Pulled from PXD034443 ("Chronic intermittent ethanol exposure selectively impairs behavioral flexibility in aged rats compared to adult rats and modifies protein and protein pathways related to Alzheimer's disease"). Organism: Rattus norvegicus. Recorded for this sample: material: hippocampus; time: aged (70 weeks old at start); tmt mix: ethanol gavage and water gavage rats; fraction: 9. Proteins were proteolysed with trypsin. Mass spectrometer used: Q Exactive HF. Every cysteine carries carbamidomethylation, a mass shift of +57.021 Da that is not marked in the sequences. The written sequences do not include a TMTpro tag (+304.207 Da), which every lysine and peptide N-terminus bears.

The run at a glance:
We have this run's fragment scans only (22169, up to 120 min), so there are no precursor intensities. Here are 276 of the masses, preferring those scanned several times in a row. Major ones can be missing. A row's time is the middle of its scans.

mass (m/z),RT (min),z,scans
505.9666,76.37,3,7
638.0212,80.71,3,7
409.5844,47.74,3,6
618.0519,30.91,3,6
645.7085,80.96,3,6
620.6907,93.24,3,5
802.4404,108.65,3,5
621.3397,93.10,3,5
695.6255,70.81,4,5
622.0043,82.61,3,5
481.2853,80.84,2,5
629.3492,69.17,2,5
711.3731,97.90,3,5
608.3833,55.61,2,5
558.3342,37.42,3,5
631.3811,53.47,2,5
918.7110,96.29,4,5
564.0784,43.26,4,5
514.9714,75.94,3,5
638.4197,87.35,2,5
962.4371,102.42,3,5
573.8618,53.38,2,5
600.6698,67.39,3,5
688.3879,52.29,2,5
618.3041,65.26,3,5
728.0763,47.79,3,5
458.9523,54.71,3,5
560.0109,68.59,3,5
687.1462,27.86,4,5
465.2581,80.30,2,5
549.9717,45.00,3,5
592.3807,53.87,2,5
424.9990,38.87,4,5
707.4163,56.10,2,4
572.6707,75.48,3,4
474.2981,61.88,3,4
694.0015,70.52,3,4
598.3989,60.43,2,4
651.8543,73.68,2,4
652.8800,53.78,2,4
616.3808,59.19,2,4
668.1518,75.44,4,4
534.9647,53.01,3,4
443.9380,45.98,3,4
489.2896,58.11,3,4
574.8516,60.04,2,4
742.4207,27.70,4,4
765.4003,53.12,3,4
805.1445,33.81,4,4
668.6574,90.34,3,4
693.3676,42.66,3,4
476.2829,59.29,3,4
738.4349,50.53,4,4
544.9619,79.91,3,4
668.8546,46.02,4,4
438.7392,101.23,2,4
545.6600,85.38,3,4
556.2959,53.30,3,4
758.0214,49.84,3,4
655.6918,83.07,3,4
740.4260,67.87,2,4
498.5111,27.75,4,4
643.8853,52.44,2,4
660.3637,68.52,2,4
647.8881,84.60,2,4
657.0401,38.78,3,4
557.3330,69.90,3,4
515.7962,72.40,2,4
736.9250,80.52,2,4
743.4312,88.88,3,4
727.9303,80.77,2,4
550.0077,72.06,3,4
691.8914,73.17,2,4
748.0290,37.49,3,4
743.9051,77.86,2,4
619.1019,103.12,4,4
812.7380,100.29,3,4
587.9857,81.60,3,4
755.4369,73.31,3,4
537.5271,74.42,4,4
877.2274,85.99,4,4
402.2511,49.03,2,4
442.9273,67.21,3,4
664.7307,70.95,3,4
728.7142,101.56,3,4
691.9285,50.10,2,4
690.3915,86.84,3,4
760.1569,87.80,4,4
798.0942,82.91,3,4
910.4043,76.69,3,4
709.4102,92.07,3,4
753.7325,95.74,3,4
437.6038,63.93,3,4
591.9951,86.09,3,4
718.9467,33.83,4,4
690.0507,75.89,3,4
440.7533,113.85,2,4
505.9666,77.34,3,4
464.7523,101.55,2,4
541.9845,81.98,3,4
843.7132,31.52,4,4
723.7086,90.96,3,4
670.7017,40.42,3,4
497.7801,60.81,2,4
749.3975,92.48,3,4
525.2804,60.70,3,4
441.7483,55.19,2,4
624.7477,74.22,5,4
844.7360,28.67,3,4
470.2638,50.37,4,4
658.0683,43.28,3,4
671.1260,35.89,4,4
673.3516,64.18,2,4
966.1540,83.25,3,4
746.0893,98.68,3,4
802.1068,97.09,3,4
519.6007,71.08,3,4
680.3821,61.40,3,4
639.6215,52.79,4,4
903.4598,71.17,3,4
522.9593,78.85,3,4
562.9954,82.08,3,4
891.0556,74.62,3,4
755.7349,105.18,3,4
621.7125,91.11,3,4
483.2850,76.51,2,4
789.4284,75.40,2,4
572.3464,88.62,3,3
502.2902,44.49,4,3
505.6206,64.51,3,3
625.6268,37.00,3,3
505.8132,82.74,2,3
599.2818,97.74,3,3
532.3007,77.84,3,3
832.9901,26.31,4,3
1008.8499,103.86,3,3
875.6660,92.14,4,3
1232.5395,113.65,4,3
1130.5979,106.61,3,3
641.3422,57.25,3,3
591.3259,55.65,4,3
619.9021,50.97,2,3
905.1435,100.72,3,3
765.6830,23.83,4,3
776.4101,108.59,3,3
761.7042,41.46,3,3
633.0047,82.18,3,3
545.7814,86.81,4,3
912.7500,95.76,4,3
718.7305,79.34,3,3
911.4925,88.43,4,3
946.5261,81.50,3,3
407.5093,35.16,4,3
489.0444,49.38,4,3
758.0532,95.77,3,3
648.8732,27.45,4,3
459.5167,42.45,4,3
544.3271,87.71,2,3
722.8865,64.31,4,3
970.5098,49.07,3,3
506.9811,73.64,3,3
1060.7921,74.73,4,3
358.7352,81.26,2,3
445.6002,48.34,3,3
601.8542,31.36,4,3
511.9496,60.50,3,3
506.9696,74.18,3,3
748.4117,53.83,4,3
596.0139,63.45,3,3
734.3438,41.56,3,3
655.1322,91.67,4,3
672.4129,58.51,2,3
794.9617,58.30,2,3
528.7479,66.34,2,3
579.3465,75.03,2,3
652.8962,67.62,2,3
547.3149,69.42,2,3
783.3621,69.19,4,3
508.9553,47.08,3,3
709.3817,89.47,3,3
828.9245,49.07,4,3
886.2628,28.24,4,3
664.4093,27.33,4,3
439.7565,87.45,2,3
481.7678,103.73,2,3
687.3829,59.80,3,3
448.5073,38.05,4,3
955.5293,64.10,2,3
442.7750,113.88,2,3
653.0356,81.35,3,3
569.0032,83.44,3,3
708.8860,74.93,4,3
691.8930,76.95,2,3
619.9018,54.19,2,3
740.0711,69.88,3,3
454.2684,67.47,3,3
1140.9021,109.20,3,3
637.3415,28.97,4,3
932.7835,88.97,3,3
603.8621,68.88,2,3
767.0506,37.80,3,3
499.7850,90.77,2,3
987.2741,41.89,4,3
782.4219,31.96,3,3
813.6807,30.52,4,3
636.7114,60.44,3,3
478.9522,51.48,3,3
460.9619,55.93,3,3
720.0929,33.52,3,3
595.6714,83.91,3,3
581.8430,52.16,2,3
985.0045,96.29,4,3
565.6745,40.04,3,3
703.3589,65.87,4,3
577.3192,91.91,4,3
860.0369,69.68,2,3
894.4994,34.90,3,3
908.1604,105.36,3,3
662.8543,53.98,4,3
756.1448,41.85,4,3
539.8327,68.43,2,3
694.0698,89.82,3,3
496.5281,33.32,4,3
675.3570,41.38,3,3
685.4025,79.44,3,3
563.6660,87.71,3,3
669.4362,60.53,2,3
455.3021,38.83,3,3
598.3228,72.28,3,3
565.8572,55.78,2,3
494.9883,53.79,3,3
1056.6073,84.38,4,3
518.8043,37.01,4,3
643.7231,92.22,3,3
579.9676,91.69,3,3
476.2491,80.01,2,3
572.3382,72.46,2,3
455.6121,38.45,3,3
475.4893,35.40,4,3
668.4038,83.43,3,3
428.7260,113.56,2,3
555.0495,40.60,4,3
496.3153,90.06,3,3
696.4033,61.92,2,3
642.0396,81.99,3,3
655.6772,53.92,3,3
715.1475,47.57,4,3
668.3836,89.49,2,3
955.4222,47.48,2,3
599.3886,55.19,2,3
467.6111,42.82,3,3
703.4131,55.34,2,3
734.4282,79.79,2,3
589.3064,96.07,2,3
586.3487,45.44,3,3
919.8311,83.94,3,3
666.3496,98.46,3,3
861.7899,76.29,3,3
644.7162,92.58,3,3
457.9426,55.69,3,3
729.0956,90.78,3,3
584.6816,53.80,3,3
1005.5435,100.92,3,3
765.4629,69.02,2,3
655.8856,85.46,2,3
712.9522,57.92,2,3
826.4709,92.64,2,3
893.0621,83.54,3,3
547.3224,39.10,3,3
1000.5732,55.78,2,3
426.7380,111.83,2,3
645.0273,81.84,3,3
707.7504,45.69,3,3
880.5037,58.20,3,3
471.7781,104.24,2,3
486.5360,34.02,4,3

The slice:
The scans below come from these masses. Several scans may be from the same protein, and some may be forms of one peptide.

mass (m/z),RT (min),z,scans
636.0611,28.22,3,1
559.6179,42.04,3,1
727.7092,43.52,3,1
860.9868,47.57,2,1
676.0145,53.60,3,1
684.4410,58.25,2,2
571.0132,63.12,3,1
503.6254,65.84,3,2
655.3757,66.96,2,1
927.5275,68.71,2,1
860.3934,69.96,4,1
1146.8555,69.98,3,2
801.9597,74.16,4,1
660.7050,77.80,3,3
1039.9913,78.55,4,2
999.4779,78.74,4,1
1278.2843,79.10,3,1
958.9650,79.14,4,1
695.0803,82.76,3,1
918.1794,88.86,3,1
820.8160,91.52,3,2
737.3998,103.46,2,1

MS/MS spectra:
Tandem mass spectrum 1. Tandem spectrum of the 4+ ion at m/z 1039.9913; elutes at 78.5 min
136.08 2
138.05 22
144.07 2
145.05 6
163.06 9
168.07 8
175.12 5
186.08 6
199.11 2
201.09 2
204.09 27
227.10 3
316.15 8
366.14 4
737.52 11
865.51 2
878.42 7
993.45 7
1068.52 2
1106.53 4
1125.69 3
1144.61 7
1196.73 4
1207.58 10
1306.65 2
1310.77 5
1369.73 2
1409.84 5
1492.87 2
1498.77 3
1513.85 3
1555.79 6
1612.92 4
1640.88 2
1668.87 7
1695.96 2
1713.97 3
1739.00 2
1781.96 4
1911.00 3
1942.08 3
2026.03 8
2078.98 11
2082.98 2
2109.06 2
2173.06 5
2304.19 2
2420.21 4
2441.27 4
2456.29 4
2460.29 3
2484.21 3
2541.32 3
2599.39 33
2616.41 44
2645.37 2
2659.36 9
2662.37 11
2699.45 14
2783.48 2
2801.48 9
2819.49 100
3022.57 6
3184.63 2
Peaks accounted for:
y1 +R: 175.12
y7: 878.42
y8 +D: 993.45
y9 +I: 1106.53
y10 +T: 1207.58
y11 +V: 1306.65
b1 +K: 737.52
b5: 1125.69
b6 +A: 1196.73
b7 +N: 1310.77
b8 +V: 1409.84
b11 +TID: 1739.00
b9-H2O: 1492.87
HexNAc fragment: 138.05
HexNAc fragment: 144.07
HexNAc-2H2O: 168.07
HexNAc-H2O: 186.08
HexNAc: 204.09
HexHexNAc: 366.14
Y0: 2616.41
Y1: 2819.49
Y2: 3022.57
Y3: 3184.63
prec++: 2078.98
Interpretation: KPGSFAN(+1540.53)VTIDMCAIIDR
Confidence: 90%
Alternative assignments: none found

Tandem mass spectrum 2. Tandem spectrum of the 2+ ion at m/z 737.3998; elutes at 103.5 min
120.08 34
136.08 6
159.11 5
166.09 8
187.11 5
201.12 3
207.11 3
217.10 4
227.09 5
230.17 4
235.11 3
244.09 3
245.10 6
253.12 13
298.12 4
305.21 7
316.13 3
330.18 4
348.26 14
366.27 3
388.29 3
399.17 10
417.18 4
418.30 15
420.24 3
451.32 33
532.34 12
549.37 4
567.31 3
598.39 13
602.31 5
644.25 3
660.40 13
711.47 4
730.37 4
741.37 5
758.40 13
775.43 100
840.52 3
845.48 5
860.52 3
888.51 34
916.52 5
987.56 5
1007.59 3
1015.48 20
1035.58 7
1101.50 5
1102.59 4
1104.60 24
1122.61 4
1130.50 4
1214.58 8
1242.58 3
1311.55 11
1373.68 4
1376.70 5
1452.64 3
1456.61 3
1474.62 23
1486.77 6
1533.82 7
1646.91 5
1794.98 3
Peaks accounted for:
y1 +F: 166.09
y2 +S: 253.12
b1 +L: 418.30
b2 +N: 532.34
b3 +Q: 660.40
b4 +D: 775.43
b5 +L: 888.51
b6 +F: 1035.58
b7 +S: 1122.61
y2-H2O: 235.11
b4-NH3: 758.40
b7-H2O: 1104.60
a5: 860.52
a6: 1007.59
int(SV-CO): 159.11
int(SV): 187.11
int(QD): 244.09
imm. F: 120.08
cleaved tag: 305.21
Interpretation: LNQDLFSVSF
Confidence: 99%
Alternative assignments: none found

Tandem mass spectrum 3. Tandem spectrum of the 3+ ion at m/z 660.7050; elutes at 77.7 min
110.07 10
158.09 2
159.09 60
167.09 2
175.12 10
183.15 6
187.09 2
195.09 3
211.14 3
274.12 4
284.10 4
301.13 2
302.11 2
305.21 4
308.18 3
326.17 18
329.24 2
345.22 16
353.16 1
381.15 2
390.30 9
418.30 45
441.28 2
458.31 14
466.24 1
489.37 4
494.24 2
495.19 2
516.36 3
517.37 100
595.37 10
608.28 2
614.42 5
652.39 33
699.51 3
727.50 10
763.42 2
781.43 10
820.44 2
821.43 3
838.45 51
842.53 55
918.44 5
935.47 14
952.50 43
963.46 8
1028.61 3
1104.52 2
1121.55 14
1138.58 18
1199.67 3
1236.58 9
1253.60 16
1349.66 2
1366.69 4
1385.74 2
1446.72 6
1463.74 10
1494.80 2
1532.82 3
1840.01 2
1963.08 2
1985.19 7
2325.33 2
Peaks accounted for:
y1 +R: 175.12
y3 +GL: 345.22
y4 +I: 458.31
y5 +H: 595.37
y6 +G: 652.39
y7 +E: 781.43
y8 +G: 838.45
y9 +N: 952.50
y10 +W: 1138.58
y11 +D: 1253.60
y12 +L: 1366.69
y13 +P: 1463.74
b1 +I: 418.30
b2 +V: 517.37
b3 +P: 614.42
b4 +L: 727.50
b5 +D: 842.53
b6 +W: 1028.61
b8 +NG: 1199.67
b10 +EG: 1385.74
y1-NH3: 158.09
y4-NH3: 441.28
y7-H2O: 763.42
y8-H2O: 820.44
y8-NH3: 821.43
y9-NH3: 935.47
y10-NH3: 1121.55
y11-NH3: 1236.58
y12-NH3: 1349.66
y13-NH3: 1446.72
a1: 390.30
a2: 489.37
a4: 699.51
int(GH-CO): 167.09
int(PL-CO): 183.15
int(GH): 195.09
int(PL): 211.14
int(DW-CO): 274.12
int(WN): 301.13
int(DW): 302.11
int(PLD): 326.17
int(GEGH): 381.15
imm. H: 110.07
imm. W: 159.09
cleaved tag: 305.21
Interpretation: IVPLDWNGEGHIGLR
Confidence: 99%
Alternative assignments: none found

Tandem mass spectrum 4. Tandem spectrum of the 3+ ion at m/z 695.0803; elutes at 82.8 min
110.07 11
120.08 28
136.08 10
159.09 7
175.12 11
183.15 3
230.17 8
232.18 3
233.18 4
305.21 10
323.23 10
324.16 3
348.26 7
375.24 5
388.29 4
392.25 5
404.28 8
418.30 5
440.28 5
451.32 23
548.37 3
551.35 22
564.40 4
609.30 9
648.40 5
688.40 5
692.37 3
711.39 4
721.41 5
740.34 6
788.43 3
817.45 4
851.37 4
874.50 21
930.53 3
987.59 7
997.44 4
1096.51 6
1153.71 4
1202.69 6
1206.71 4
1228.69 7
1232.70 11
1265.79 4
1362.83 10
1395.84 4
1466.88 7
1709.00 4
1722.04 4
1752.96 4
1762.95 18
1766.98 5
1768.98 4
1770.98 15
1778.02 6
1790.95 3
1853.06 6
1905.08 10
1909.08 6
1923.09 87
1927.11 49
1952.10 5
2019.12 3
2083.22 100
Peaks accounted for:
y1 +R: 175.12
y3 +SL: 375.24
y6 +ALE: 688.40
y7 +E: 817.45
y8 +L: 930.53
y9 +K: 1362.83
b4: 721.41
b5 +K: 1153.71
b7 +LE: 1395.84
b8 +A: 1466.88
b10 +LE: 1709.00
b11-H2O: 1778.02
prec: 2083.22
cleaved tag: 305.21
Interpretation: TLSDKLEALESLR
Confidence: 90%
Alternative assignments: none found

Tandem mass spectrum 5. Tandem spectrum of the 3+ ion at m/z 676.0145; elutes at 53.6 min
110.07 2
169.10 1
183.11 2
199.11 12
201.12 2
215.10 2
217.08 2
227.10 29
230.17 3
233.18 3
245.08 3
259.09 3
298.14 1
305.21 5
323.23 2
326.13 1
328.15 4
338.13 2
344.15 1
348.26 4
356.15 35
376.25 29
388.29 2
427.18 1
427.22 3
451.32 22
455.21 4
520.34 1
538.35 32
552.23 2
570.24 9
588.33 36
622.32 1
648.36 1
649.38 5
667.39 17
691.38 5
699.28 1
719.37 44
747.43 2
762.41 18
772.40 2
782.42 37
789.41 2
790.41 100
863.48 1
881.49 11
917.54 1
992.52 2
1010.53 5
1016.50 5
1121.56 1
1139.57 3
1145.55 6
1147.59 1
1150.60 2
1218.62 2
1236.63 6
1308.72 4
Peaks accounted for:
y1 +K: 451.32
y2 +S: 538.35
y3 +E: 667.39
y4 +D: 782.42
y5 +V: 881.49
y6 +E: 1010.53
y7 +E: 1139.57
y8 +P: 1236.63
b1 +A: 376.25
b3 +PD: 588.33
b4 +M: 719.37
b5 +A: 790.41
b7 +PE: 1016.50
b8 +E: 1145.55
y2-H2O: 520.34
y3-H2O: 649.38
y5-H2O: 863.48
y6-H2O: 992.52
y7-H2O: 1121.56
y8-H2O: 1218.62
b5-H2O: 772.40
a1: 348.26
a4: 691.38
a5: 762.41
int(AP): 169.10
int(PE-CO): 199.11
int(VD): 215.10
int(ES): 217.08
int(PE): 227.10
int(DE): 245.08
int(EE): 259.09
int(APE): 298.14
int(EVD-H2O): 326.13
int(PEE-H2O): 338.13
int(EVD): 344.15
int(PEE): 356.15
int(APEE): 427.18
int(PEEV): 455.21
int(PEEVD): 570.24
int(PEEVDE): 699.28
cleaved tag: 305.21
Interpretation: APDMAPEEVDESK
Confidence: 99%
Alternative assignments: none found

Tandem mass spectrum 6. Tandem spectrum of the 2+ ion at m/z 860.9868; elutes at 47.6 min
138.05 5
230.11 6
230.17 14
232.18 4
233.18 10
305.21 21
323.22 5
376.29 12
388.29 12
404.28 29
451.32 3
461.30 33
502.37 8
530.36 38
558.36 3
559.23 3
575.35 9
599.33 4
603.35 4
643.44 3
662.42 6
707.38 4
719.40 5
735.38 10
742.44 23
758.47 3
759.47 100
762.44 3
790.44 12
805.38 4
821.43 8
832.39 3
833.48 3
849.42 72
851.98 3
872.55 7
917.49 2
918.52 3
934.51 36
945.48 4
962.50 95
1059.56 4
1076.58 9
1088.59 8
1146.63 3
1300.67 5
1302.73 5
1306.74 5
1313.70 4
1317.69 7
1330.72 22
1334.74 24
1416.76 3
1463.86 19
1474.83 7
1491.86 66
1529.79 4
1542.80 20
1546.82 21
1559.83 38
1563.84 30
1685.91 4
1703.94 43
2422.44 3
Peaks accounted for:
y2 +PN: 230.11
y3 +K: 662.42
y4 +P: 759.47
y5 +I: 872.55
y7 +CN: 1146.63
y9 +GN: 1317.69
b1 +V: 404.28
b2 +G: 461.30
b3 +N: 575.35
b4 +C: 735.38
b5 +N: 849.42
b6 +I: 962.50
b7 +P: 1059.56
b8 +K: 1491.86
y4-NH3: 742.44
y9-NH3: 1300.67
b5-NH3: 832.39
b6-NH3: 945.48
b8-NH3: 1474.83
a1: 376.29
a4: 707.38
a5: 821.43
a6: 934.51
a8: 1463.86
prec-H2O++: 851.98
int(PK-CO): 502.37
int(PK): 530.36
int(IPK): 643.44
cleaved tag: 305.21
Interpretation: VGNCNIPKPN
Confidence: 99%
Alternative assignments: none found

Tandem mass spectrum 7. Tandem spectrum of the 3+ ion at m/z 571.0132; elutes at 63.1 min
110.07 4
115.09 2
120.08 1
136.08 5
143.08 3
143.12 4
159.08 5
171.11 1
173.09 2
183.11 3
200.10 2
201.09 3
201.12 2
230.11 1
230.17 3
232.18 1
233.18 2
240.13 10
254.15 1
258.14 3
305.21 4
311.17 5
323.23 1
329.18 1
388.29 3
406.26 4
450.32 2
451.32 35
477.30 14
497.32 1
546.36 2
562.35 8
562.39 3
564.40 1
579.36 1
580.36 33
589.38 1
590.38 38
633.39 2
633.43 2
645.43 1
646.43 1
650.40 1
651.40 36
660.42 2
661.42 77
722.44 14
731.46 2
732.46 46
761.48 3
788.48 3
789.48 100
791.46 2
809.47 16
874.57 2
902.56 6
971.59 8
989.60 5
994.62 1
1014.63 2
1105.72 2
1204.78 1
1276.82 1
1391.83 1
Peaks accounted for:
y1 +K: 451.32
y2 +E: 580.36
y3 +A: 651.40
y4 +A: 722.44
y5 +S: 809.47
b1 +T: 406.26
b2 +A: 477.30
b3 +L: 590.38
b4 +A: 661.42
b5 +A: 732.46
b6 +G: 789.48
b7 +L: 902.56
b8 +S: 989.60
y2-H2O: 562.35
y3-H2O: 633.39
y5-H2O: 791.46
b8-H2O: 971.59
a3: 562.39
a4: 633.43
a6: 761.48
a7: 874.57
int(AA-CO): 115.09
int(AA): 143.08
int(GL-CO): 143.12
int(SA): 159.08
int(GL): 171.11
int(AE-CO): 173.09
int(LS-H2O): 183.11
int(AAG): 200.10
int(AE): 201.09
int(LS): 201.12
int(SAA): 230.11
int(GLS-H2O): 240.13
int(GLS): 258.14
int(AGLS): 329.18
cleaved tag: 305.21
Interpretation: TALAAGLSAAEK
Confidence: 99%
Alternative assignments: none found

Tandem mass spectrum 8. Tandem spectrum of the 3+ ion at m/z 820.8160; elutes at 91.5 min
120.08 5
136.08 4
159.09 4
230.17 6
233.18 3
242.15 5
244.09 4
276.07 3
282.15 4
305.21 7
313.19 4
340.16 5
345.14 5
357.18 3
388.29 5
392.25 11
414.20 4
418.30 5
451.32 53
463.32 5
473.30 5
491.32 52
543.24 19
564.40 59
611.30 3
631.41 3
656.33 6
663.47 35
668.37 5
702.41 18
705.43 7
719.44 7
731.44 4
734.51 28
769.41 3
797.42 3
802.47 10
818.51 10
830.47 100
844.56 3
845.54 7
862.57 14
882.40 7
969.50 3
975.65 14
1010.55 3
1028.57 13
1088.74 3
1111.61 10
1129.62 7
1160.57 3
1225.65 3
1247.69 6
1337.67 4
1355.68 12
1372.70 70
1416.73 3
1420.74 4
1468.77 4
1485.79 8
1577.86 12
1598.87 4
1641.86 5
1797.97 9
Peaks accounted for:
y1 +K: 451.32
y2 +L: 564.40
y3 +V: 663.47
y4 +A: 734.51
y5 +Q: 862.57
y6 +L: 975.65
y7 +I: 1088.74
b1 +S: 392.25
b2 +V: 491.32
b4 +PN: 702.41
b5 +Q: 830.47
b7 +PT: 1028.57
b8 +T: 1129.62
b10 +NE: 1372.70
b11 +I: 1485.79
b12 +L: 1598.87
b14 +QA: 1797.97
y5-NH3: 845.54
b2-H2O: 473.30
b7-H2O: 1010.55
b8-H2O: 1111.61
b9-H2O: 1225.65
b10-NH3: 1355.68
b11-NH3: 1468.77
a2: 463.32
a5: 802.47
int(LQ): 242.15
int(NE): 244.09
int(LQA): 313.19
int(PNQ): 340.16
int(TNE): 345.14
int(NEI): 357.18
int(PTTN): 414.20
int(PTTNE): 543.24
int(PTTNEI): 656.33
cleaved tag: 305.21
Interpretation: SVPNQPTTNEILQAVLK
Confidence: 99%
Alternative assignments: none found

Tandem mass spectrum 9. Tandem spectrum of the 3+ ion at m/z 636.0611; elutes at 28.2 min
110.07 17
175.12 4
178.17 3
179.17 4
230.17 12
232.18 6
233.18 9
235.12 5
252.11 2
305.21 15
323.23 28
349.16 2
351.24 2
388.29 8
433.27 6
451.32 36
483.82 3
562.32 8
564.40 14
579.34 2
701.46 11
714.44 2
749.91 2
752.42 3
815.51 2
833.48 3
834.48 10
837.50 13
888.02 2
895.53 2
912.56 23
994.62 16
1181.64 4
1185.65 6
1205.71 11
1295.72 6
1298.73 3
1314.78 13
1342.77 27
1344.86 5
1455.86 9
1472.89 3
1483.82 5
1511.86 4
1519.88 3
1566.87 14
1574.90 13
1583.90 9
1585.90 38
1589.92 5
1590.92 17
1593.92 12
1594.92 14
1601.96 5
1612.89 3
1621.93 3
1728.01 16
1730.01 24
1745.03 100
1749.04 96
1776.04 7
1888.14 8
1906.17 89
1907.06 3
Peaks accounted for:
y1 +K: 451.32
y2 +I: 564.40
y3 +H: 701.46
y3++: 351.24
y4 +N: 815.51
y5 +P: 912.56
y6 +K: 1344.86
b1 +Q: 433.27
b2 +E: 562.32
b3 +K: 994.62
b5 +PN: 1205.71
b6 +H: 1342.77
b7 +I: 1455.86
y5-NH3: 895.53
a6: 1314.78
prec: 1906.17
int(PNH): 349.16
imm. H: 110.07
cleaved tag: 305.21
Interpretation: QEKPNHIK
Confidence: 99%
Alternative assignments: none found

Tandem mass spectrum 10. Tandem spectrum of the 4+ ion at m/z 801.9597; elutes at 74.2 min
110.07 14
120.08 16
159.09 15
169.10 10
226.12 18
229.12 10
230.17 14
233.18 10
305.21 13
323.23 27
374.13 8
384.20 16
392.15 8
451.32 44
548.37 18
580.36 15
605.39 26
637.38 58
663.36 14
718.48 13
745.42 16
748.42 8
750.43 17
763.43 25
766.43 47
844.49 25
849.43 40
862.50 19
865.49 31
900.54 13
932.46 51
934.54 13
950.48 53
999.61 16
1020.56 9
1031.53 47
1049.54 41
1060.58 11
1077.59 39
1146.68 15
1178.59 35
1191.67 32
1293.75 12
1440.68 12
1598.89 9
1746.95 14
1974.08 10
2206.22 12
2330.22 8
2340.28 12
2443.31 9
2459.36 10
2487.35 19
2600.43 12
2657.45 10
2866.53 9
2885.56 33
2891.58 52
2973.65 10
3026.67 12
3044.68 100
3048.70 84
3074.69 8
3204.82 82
Peaks accounted for: no assignments
Interpretation: unknown
A peptide near this m/z would explain some peaks: SVGDGETVEFDVVEGEK [z=3] - y1 451.32, y2 580.36, y3 637.38, b4 663.36, y4 766.43, b6 849.43, y5 865.49, b7 950.48, b8 1049.54, b9 1178.59, b11 1440.68

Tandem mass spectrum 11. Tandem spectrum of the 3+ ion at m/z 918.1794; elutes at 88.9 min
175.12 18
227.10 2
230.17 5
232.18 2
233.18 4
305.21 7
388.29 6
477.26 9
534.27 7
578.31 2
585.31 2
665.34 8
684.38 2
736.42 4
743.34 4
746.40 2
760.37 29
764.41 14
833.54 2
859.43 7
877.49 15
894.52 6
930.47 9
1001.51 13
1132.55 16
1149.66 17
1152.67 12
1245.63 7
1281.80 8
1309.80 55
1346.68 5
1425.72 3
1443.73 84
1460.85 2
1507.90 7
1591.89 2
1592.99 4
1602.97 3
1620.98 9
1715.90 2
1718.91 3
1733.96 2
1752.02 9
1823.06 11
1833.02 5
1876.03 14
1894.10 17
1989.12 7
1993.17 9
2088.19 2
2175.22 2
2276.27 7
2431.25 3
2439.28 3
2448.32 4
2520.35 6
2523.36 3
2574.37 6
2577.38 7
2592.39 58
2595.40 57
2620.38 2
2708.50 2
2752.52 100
Peaks accounted for:
y1 +R: 175.12
y4 +IMD: 534.27
y6 +PE: 760.37
y7 +V: 859.43
y8 +A: 930.47
y9 +A: 1001.51
y10 +M: 1132.55
y11 +L: 1245.63
y12 +T: 1346.68
y13 +P: 1443.73
y14 +K: 1876.03
y15 +L: 1989.12
y16 +V: 2088.19
y17 +S: 2175.22
y18 +T: 2276.27
b2 +GD: 477.26
b3 +T: 578.31
b4 +S: 665.34
b5 +V: 764.41
b6 +L: 877.49
b7 +K: 1309.80
b9 +PT: 1507.90
b10 +L: 1620.98
b11 +M: 1752.02
b12 +A: 1823.06
b13 +A: 1894.10
b14 +V: 1993.17
y6-NH3: 743.34
y13-H2O: 1425.72
b5-H2O: 746.40
b10-H2O: 1602.97
a5: 736.42
a7: 1281.80
a10: 1592.99
prec: 2752.52
int(PE): 227.10
int(PTLMAA): 585.31
cleaved tag: 305.21
Interpretation: GDTSVLKPTLMAAVPEIMDR
Confidence: 99%
Alternative assignments: none found

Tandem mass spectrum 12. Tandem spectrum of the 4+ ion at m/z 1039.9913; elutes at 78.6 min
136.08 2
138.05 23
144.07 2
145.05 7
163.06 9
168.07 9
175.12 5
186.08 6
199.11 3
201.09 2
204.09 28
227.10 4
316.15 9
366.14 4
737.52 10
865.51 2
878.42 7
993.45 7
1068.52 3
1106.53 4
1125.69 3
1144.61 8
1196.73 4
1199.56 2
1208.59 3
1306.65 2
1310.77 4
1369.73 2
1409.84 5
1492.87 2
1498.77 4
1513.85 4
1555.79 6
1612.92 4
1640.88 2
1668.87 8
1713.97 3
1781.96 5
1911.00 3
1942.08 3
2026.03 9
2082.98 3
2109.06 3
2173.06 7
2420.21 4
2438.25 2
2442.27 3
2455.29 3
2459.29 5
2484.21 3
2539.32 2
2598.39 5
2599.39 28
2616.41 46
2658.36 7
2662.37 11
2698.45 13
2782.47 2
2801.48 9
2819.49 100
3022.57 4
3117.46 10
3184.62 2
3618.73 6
Peaks accounted for:
y1 +R: 175.12
y7: 878.42
y8 +D: 993.45
y9 +I: 1106.53
y11 +VT: 1306.65
b1 +K: 737.52
b5: 1125.69
b6 +A: 1196.73
b7 +N: 1310.77
b8 +V: 1409.84
b9-H2O: 1492.87
HexNAc fragment: 138.05
HexNAc fragment: 144.07
HexNAc-2H2O: 168.07
HexNAc-H2O: 186.08
HexNAc: 204.09
HexHexNAc: 366.14
Y0: 2616.41
Y1: 2819.49
Y2: 3022.57
Y3: 3184.62
Interpretation: KPGSFAN(+1540.53)VTIDMCAIIDR
Confidence: 90%
Alternative assignments: none found

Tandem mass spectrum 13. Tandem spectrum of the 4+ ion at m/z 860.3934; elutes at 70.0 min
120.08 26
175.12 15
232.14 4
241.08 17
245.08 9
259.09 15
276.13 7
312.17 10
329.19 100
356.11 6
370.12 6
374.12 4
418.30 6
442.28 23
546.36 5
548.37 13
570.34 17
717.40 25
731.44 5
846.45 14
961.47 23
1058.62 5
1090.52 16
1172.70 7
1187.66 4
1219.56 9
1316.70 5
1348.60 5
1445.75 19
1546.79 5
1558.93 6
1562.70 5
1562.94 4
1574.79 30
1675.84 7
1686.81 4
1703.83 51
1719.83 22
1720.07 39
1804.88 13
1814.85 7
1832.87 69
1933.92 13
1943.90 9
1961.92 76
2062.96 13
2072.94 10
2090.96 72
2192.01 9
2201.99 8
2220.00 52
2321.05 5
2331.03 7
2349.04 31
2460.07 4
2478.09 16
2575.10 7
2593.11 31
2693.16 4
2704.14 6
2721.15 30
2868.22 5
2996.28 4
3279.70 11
Peaks accounted for:
y1 +R: 175.12
y2 +G: 232.14
y3 +P: 329.19
y4 +I: 442.28
y5 +Q: 570.34
y6 +F: 717.40
y7 +E: 846.45
y8 +D: 961.47
y9 +E: 1090.52
y10 +E: 1219.56
y11 +E: 1348.60
b1 +L: 418.30
b2 +Q: 546.36
b4 +AN: 731.44
b7 +WNR: 1187.66
b8 +E: 1316.70
b9 +E: 1445.75
b10 +E: 1574.79
b11 +E: 1703.83
b12 +E: 1832.87
b13 +E: 1961.92
b14 +E: 2090.96
b15 +E: 2220.00
b16 +E: 2349.04
b17 +E: 2478.09
b18 +D: 2593.11
y3-NH3: 312.17
b11-NH3: 1686.81
b12-H2O: 1814.85
b13-H2O: 1943.90
b14-H2O: 2072.94
b15-H2O: 2201.99
b16-H2O: 2331.03
b17-H2O: 2460.07
b18-H2O: 2575.10
b19-H2O: 2704.14
a10: 1546.79
a11: 1675.84
a12: 1804.88
a13: 1933.92
a14: 2062.96
a15: 2192.01
a16: 2321.05
int(EE-H2O): 241.08
int(ED): 245.08
int(EE): 259.09
int(FQ): 276.13
int(EED-H2O): 356.11
int(EED): 374.12
imm. F: 120.08
Interpretation: LQANWNREEEEEEEEEEDEFQIPGR
Confidence: 99%
Alternative assignments: none found

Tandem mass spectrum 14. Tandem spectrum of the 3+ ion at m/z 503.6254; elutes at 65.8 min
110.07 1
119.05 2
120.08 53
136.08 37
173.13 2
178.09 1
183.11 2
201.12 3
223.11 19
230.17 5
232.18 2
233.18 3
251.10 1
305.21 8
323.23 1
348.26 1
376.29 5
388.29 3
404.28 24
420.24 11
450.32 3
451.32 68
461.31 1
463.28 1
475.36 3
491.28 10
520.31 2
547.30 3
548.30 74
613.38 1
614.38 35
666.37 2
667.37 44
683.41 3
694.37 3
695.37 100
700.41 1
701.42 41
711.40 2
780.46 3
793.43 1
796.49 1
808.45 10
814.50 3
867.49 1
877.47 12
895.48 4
Peaks accounted for:
y1 +K: 451.32
y2 +Y: 614.38
y3 +S: 701.42
y4 +L: 814.50
b1 +D: 420.24
b2 +A: 491.28
b3 +G: 548.30
b4 +F: 695.37
b5 +L: 808.45
b6 +S: 895.48
y3-H2O: 683.41
y4-H2O: 796.49
b6-H2O: 877.47
a2: 463.28
a3: 520.31
a4: 667.37
a5: 780.46
a6: 867.49
int(LS-CO): 173.13
int(LS-H2O): 183.11
int(LS): 201.12
int(SY-CO): 223.11
int(SY): 251.10
imm. F: 120.08
imm. Y: 136.08
cleaved tag: 305.21
Interpretation: DAGFLSYK
Confidence: 99%
Alternative assignments: none found

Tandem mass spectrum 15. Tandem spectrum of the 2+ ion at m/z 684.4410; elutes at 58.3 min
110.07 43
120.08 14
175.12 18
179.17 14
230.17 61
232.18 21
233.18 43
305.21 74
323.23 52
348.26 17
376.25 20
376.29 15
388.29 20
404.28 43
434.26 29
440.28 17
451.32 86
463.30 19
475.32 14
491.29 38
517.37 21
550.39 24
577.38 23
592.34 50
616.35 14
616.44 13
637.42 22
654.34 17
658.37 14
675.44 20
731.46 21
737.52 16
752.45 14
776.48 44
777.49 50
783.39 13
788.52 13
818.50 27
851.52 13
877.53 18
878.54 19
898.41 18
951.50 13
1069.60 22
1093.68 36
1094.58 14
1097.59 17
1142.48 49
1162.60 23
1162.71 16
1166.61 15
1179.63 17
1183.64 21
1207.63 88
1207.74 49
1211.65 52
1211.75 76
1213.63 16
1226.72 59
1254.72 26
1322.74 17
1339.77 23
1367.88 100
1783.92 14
Peaks accounted for:
y1 +K: 451.32
y2 +V: 550.39
y3 +S: 637.42
y4 +D: 752.45
y5 +V: 851.52
b1 +V: 404.28
b2 +I: 517.37
b3 +V: 616.44
b4 +D: 731.46
b5 +S: 818.50
a1: 376.29
prec-H2O++: 675.44
prec: 1367.88
cleaved tag: 305.21
Interpretation: VIVDSVK
Confidence: 99%
Alternative assignments: none found

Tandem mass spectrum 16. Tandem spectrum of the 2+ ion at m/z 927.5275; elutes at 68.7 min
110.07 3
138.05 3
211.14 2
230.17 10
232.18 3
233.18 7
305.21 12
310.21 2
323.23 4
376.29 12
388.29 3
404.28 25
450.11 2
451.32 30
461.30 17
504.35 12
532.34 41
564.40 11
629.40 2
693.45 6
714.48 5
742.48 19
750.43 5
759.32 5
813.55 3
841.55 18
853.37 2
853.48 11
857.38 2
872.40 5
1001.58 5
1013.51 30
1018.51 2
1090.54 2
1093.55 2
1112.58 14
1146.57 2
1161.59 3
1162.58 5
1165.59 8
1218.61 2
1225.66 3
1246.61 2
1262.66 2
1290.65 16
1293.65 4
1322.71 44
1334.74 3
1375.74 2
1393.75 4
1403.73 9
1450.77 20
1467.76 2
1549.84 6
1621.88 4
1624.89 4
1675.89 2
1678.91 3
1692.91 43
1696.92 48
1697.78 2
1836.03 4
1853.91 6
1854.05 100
Peaks accounted for:
y1 +K: 451.32
y2 +I: 564.40
y3 +E: 693.45
y4 +C: 853.48
y5 +C: 1013.51
y6 +V: 1112.58
y7 +L: 1225.66
y8 +P: 1322.71
y9 +A: 1393.75
y10 +G: 1450.77
b1 +V: 404.28
b2 +G: 461.30
b3 +A: 532.34
b4 +P: 629.40
b5 +L: 742.48
b6 +V: 841.55
b7 +C: 1001.58
b9 +CE: 1290.65
b10 +I: 1403.73
y9-H2O: 1375.74
a1: 376.29
a3: 504.35
a5: 714.48
a6: 813.55
a9: 1262.66
prec: 1854.05
int(PL): 211.14
int(PLV): 310.21
int(CCE): 450.11
int(PLVCCE): 759.32
cleaved tag: 305.21
Interpretation: VGAPLVCCEIK
Confidence: 99%
Alternative assignments: none found

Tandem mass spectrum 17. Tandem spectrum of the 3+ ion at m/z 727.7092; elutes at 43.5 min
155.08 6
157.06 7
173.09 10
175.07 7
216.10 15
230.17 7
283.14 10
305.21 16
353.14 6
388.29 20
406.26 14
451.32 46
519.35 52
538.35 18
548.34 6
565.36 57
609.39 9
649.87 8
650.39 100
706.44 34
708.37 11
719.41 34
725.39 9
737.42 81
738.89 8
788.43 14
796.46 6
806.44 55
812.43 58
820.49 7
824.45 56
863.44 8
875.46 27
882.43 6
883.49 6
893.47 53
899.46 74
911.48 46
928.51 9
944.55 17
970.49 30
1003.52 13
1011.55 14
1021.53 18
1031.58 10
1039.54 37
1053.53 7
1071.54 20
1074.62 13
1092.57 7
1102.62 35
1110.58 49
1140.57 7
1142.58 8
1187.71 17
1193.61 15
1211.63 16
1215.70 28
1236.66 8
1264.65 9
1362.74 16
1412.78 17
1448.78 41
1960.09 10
Peaks accounted for:
y1 +K: 451.32
y2 +N: 565.36
y3 +C: 725.39
y4 +S: 812.43
y5 +S: 899.46
y6 +A: 970.49
y7 +T: 1071.54
y8 +A: 1142.58
b1 +T: 406.26
b2 +L: 519.35
b3 +M: 650.39
b4 +S: 737.42
b5 +S: 824.45
b6 +S: 911.48
b7 +Q: 1039.54
b8 +A: 1110.58
b9 +T: 1211.63
y2-NH3: 548.34
y3-NH3: 708.37
y5-NH3: 882.43
y7-H2O: 1053.53
b4-H2O: 719.41
b5-H2O: 806.44
b6-H2O: 893.47
b7-H2O: 1021.53
b8-H2O: 1092.57
b9-H2O: 1193.61
b10-H2O: 1264.65
a5: 796.46
a6: 883.49
a7: 1011.55
int(AT-H2O): 155.08
int(SS-H2O): 157.06
int(AT): 173.09
int(SS): 175.07
int(SQ): 216.10
cleaved tag: 305.21
Interpretation: TLMSSSQATASSCNK
Confidence: 99%
Alternative assignments: none found

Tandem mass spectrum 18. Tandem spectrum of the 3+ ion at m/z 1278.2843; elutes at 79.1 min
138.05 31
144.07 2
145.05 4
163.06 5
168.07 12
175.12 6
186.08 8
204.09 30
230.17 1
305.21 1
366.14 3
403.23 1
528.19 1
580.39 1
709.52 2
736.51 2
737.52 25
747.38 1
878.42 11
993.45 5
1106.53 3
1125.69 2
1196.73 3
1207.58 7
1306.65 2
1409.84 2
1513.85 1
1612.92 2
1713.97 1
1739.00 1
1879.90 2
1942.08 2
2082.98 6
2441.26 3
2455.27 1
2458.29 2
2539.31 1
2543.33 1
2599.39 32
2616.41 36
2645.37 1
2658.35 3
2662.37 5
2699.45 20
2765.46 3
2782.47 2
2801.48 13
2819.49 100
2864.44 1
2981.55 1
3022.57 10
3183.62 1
Peaks accounted for:
y1 +R: 175.12
y3 +ID: 403.23
y6 +CAI: 747.38
y7 +M: 878.42
y8 +D: 993.45
y9 +I: 1106.53
y10 +T: 1207.58
y11 +V: 1306.65
y17: 1879.90
b1 +K: 737.52
b5: 1125.69
b6 +A: 1196.73
b8 +NV: 1409.84
b11 +TID: 1739.00
a1: 709.52
HexNAc fragment: 138.05
HexNAc fragment: 144.07
HexNAc-2H2O: 168.07
HexNAc-H2O: 186.08
HexNAc: 204.09
HexHexNAc: 366.14
Hex2HexNAc: 528.19
Y0: 2616.41
Y1: 2819.49
Y2: 3022.57
cleaved tag: 305.21
Interpretation: KPGSFAN(+1216.42)VTIDMCAIIDR
Confidence: 90%
Alternative assignments: none found

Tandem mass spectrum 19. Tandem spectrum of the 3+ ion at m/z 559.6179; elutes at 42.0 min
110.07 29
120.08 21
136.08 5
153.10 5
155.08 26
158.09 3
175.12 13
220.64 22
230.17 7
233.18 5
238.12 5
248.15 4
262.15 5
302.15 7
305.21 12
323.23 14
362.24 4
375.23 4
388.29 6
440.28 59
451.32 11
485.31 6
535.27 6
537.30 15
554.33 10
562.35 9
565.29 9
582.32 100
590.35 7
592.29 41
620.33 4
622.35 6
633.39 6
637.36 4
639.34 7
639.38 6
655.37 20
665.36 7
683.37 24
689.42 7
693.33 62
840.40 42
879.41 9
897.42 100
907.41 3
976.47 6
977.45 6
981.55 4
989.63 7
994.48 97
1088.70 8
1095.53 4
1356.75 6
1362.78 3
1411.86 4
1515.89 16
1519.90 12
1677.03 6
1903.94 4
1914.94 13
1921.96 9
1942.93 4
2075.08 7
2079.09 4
Peaks accounted for:
y1 +R: 175.12
y2 +S: 262.15
y3 +L: 375.23
y4 +C: 535.27
y5 +G: 592.29
y6 +T: 693.33
y7 +F: 840.40
y8 +G: 897.42
y9 +P: 994.48
y10 +T: 1095.53
b2 +YN: 582.32
b3 +T: 683.37
y1-NH3: 158.09
y8-H2O: 879.41
y9-H2O: 976.47
y9-NH3: 977.45
b2-NH3: 565.29
b3-H2O: 665.36
a1: 440.28
a2: 554.33
a3: 655.37
int(PG): 155.08
int(PGF): 302.15
imm. F: 120.08
imm. Y: 136.08
cleaved tag: 305.21
Interpretation: YNTPGFTGCLSR
Confidence: 99%
Alternative assignments: none found

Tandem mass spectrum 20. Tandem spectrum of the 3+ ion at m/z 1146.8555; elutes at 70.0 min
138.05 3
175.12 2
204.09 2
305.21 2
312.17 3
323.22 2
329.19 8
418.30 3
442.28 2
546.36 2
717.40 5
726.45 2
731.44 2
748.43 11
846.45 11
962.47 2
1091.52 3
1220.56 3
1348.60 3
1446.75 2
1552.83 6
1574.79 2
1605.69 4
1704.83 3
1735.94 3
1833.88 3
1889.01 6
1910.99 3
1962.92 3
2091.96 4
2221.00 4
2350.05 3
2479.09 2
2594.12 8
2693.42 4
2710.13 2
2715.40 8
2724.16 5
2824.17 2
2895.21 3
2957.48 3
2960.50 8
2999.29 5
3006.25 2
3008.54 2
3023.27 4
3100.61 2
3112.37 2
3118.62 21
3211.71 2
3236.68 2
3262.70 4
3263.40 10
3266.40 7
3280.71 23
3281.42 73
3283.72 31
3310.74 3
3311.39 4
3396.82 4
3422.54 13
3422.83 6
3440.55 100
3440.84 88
Same neutral mass as scan 13, at another charge and at about the same time. Shared peaks include that scan's b4, b10, y1, y3, y4, y6, y7 and y11.
Peaks accounted for:
y1 +R: 175.12
y3 +PG: 329.19
y4 +I: 442.28
y6 +FQ: 717.40
y7 +E: 846.45
y11: 1348.60
b1 +L: 418.30
b2 +Q: 546.36
b4 +AN: 731.44
b10: 1574.79
y3-NH3: 312.17
cleaved tag: 305.21
Interpretation: LQANWNREEEEEEEEEEDEFQIPGR
Confidence: 90%
Alternative assignments: none found

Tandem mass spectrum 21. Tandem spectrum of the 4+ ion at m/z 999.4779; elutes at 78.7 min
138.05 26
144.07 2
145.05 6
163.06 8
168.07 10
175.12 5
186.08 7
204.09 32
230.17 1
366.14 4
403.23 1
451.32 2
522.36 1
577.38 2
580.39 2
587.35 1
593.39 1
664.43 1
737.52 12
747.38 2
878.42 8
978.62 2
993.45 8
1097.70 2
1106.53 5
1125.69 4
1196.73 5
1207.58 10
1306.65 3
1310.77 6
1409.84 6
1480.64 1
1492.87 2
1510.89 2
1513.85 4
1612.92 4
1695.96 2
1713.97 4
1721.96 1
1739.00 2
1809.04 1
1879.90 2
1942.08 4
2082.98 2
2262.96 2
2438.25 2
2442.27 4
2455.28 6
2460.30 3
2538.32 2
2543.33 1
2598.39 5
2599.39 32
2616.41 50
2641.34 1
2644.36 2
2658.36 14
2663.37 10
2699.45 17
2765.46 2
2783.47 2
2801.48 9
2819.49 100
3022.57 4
Peaks accounted for:
y1 +R: 175.12
y3 +ID: 403.23
y5 +AI: 587.35
y6 +C: 747.38
y7 +M: 878.42
y8 +D: 993.45
y9 +I: 1106.53
y10 +T: 1207.58
y11 +V: 1306.65
y17: 1879.90
b1 +K: 737.52
b4 +PGS: 978.62
b5 +F: 1125.69
b6 +A: 1196.73
b7 +N: 1310.77
b8 +V: 1409.84
b9 +T: 1510.89
b11 +ID: 1739.00
b9-H2O: 1492.87
b11-NH3: 1721.96
a5: 1097.70
HexNAc fragment: 138.05
HexNAc fragment: 144.07
HexNAc-2H2O: 168.07
HexNAc-H2O: 186.08
HexNAc: 204.09
HexHexNAc: 366.14
Y0: 2616.41
Y1: 2819.49
Y2: 3022.57
Interpretation: KPGSFAN(+1378.48)VTIDMCAIIDR
Confidence: 90%
Alternative assignments: none found

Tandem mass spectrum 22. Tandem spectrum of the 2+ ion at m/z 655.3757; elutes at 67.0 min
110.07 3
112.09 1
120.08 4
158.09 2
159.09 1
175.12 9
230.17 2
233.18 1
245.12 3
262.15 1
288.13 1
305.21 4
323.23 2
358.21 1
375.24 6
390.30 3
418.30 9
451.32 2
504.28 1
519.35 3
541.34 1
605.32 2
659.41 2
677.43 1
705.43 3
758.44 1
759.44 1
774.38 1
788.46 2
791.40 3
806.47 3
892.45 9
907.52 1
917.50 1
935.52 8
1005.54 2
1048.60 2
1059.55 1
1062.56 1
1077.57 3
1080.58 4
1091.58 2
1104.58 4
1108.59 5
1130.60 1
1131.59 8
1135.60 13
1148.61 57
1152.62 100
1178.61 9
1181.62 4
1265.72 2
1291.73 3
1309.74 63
Peaks accounted for:
y1 +R: 175.12
y2 +S: 262.15
y3 +L: 375.24
y4 +E: 504.28
y5 +T: 605.32
y6 +W: 791.40
y7 +T: 892.45
b1 +I: 418.30
b2 +T: 519.35
b3 +W: 705.43
b4 +T: 806.47
b5 +E: 935.52
b6 +L: 1048.60
y1-NH3: 158.09
y2-NH3: 245.12
y3-NH3: 358.21
y6-NH3: 774.38
b4-H2O: 788.46
b5-H2O: 917.50
a1: 390.30
a3: 677.43
a5: 907.52
prec: 1309.74
imm. R-NH3: 112.09
imm. W: 159.09
cleaved tag: 305.21
Interpretation: ITWTELSR
Confidence: 99%
Alternative assignments: none found

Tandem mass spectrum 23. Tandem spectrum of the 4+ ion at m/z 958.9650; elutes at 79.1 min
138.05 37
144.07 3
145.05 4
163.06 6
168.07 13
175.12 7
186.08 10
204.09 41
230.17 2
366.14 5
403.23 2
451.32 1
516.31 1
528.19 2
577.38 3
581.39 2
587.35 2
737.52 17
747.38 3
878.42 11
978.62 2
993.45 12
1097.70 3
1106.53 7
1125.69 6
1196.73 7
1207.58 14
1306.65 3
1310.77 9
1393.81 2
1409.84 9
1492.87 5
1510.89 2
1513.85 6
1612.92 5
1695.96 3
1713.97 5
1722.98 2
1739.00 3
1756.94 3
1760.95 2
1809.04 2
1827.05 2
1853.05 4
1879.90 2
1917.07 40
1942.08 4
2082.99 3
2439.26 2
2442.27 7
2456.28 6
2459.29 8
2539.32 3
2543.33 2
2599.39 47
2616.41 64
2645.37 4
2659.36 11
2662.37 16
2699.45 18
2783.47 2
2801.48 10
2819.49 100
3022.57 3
Peaks accounted for:
y1 +R: 175.12
y3 +ID: 403.23
y4 +I: 516.31
y5 +A: 587.35
y6 +C: 747.38
y7 +M: 878.42
y8 +D: 993.45
y9 +I: 1106.53
y10 +T: 1207.58
y11 +V: 1306.65
y17: 1879.90
b1 +K: 737.52
b4 +PGS: 978.62
b5 +F: 1125.69
b6 +A: 1196.73
b7 +N: 1310.77
b8 +V: 1409.84
b9 +T: 1510.89
b11 +ID: 1739.00
b9-H2O: 1492.87
a5: 1097.70
HexNAc fragment: 138.05
HexNAc fragment: 144.07
HexNAc-2H2O: 168.07
HexNAc-H2O: 186.08
HexNAc: 204.09
HexHexNAc: 366.14
Hex2HexNAc: 528.19
Y0: 2616.41
Y1: 2819.49
Y2: 3022.57
Interpretation: KPGSFAN(+1216.42)VTIDMCAIIDR
Confidence: 90%
Alternative assignments: none found

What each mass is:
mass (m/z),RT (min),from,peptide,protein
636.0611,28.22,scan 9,QEKPNHIK,Acsl3
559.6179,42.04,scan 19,YNTPGFTGCLSR,Cntnap2
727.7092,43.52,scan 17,TLMSSSQATASSCNK,Ecpas
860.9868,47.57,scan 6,VGNCNIPKPN,Acbd6
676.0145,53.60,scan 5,APDMAPEEVDESK,Ppp1r9b
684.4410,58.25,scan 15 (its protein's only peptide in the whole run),VIVDSVK,Tatdn2 (rests on one peptide)
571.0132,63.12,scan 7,TALAAGLSAAEK,Ccdc93
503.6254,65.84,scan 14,DAGFLSYK,Cntnap2
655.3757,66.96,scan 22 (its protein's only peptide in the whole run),ITWTELSR,Sdr39u1 (rests on one peptide)
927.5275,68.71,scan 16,VGAPLVCCEIK,Acsl3
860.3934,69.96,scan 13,LQANWNREEEEEEEEEEDEFQIPGR,Spart
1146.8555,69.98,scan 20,LQANWNREEEEEEEEEEDEFQIPGR,Spart
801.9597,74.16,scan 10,unknown,-
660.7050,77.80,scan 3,IVPLDWNGEGHIGLR,Cntnap2
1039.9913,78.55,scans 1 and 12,KPGSFAN(+1540.53)VTIDMCAIIDR,Cntnap2
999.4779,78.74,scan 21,KPGSFAN(+1378.48)VTIDMCAIIDR,Cntnap2
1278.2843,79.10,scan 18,KPGSFAN(+1216.42)VTIDMCAIIDR,Cntnap2
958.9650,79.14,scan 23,KPGSFAN(+1216.42)VTIDMCAIIDR,Cntnap2
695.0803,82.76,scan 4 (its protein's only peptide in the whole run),TLSDKLEALESLR,Crocc (rests on one peptide)
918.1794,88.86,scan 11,GDTSVLKPTLMAAVPEIMDR,Acsl3
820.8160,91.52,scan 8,SVPNQPTTNEILQAVLK,Ecpas
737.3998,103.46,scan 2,LNQDLFSVSF,Cntnap2

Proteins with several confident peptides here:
- Scans 1, 2, 3, 12, 14, 18, 19, 21 and 23: 5 peptides of Contactin associated protein 2 (Cntnap2, A0A8I6GH02). These scans cover residues 161-175, 390-399, 540-557, 755-762 and 1171-1182 of its 1332 residues.
- Scans 8 and 17: 2 peptides of Ecm29 proteasome adaptor and scaffold (Ecpas, A0A8I6A123). These scans cover residues 671-685 and 1645-1661 of its 1884 residues.
- Scans 9, 11 and 16: 3 peptides of Fatty acid CoA ligase Acsl3 (Acsl3, Q63151). These scans cover residues 49-56, 370-389 and 497-507 of its 720 residues.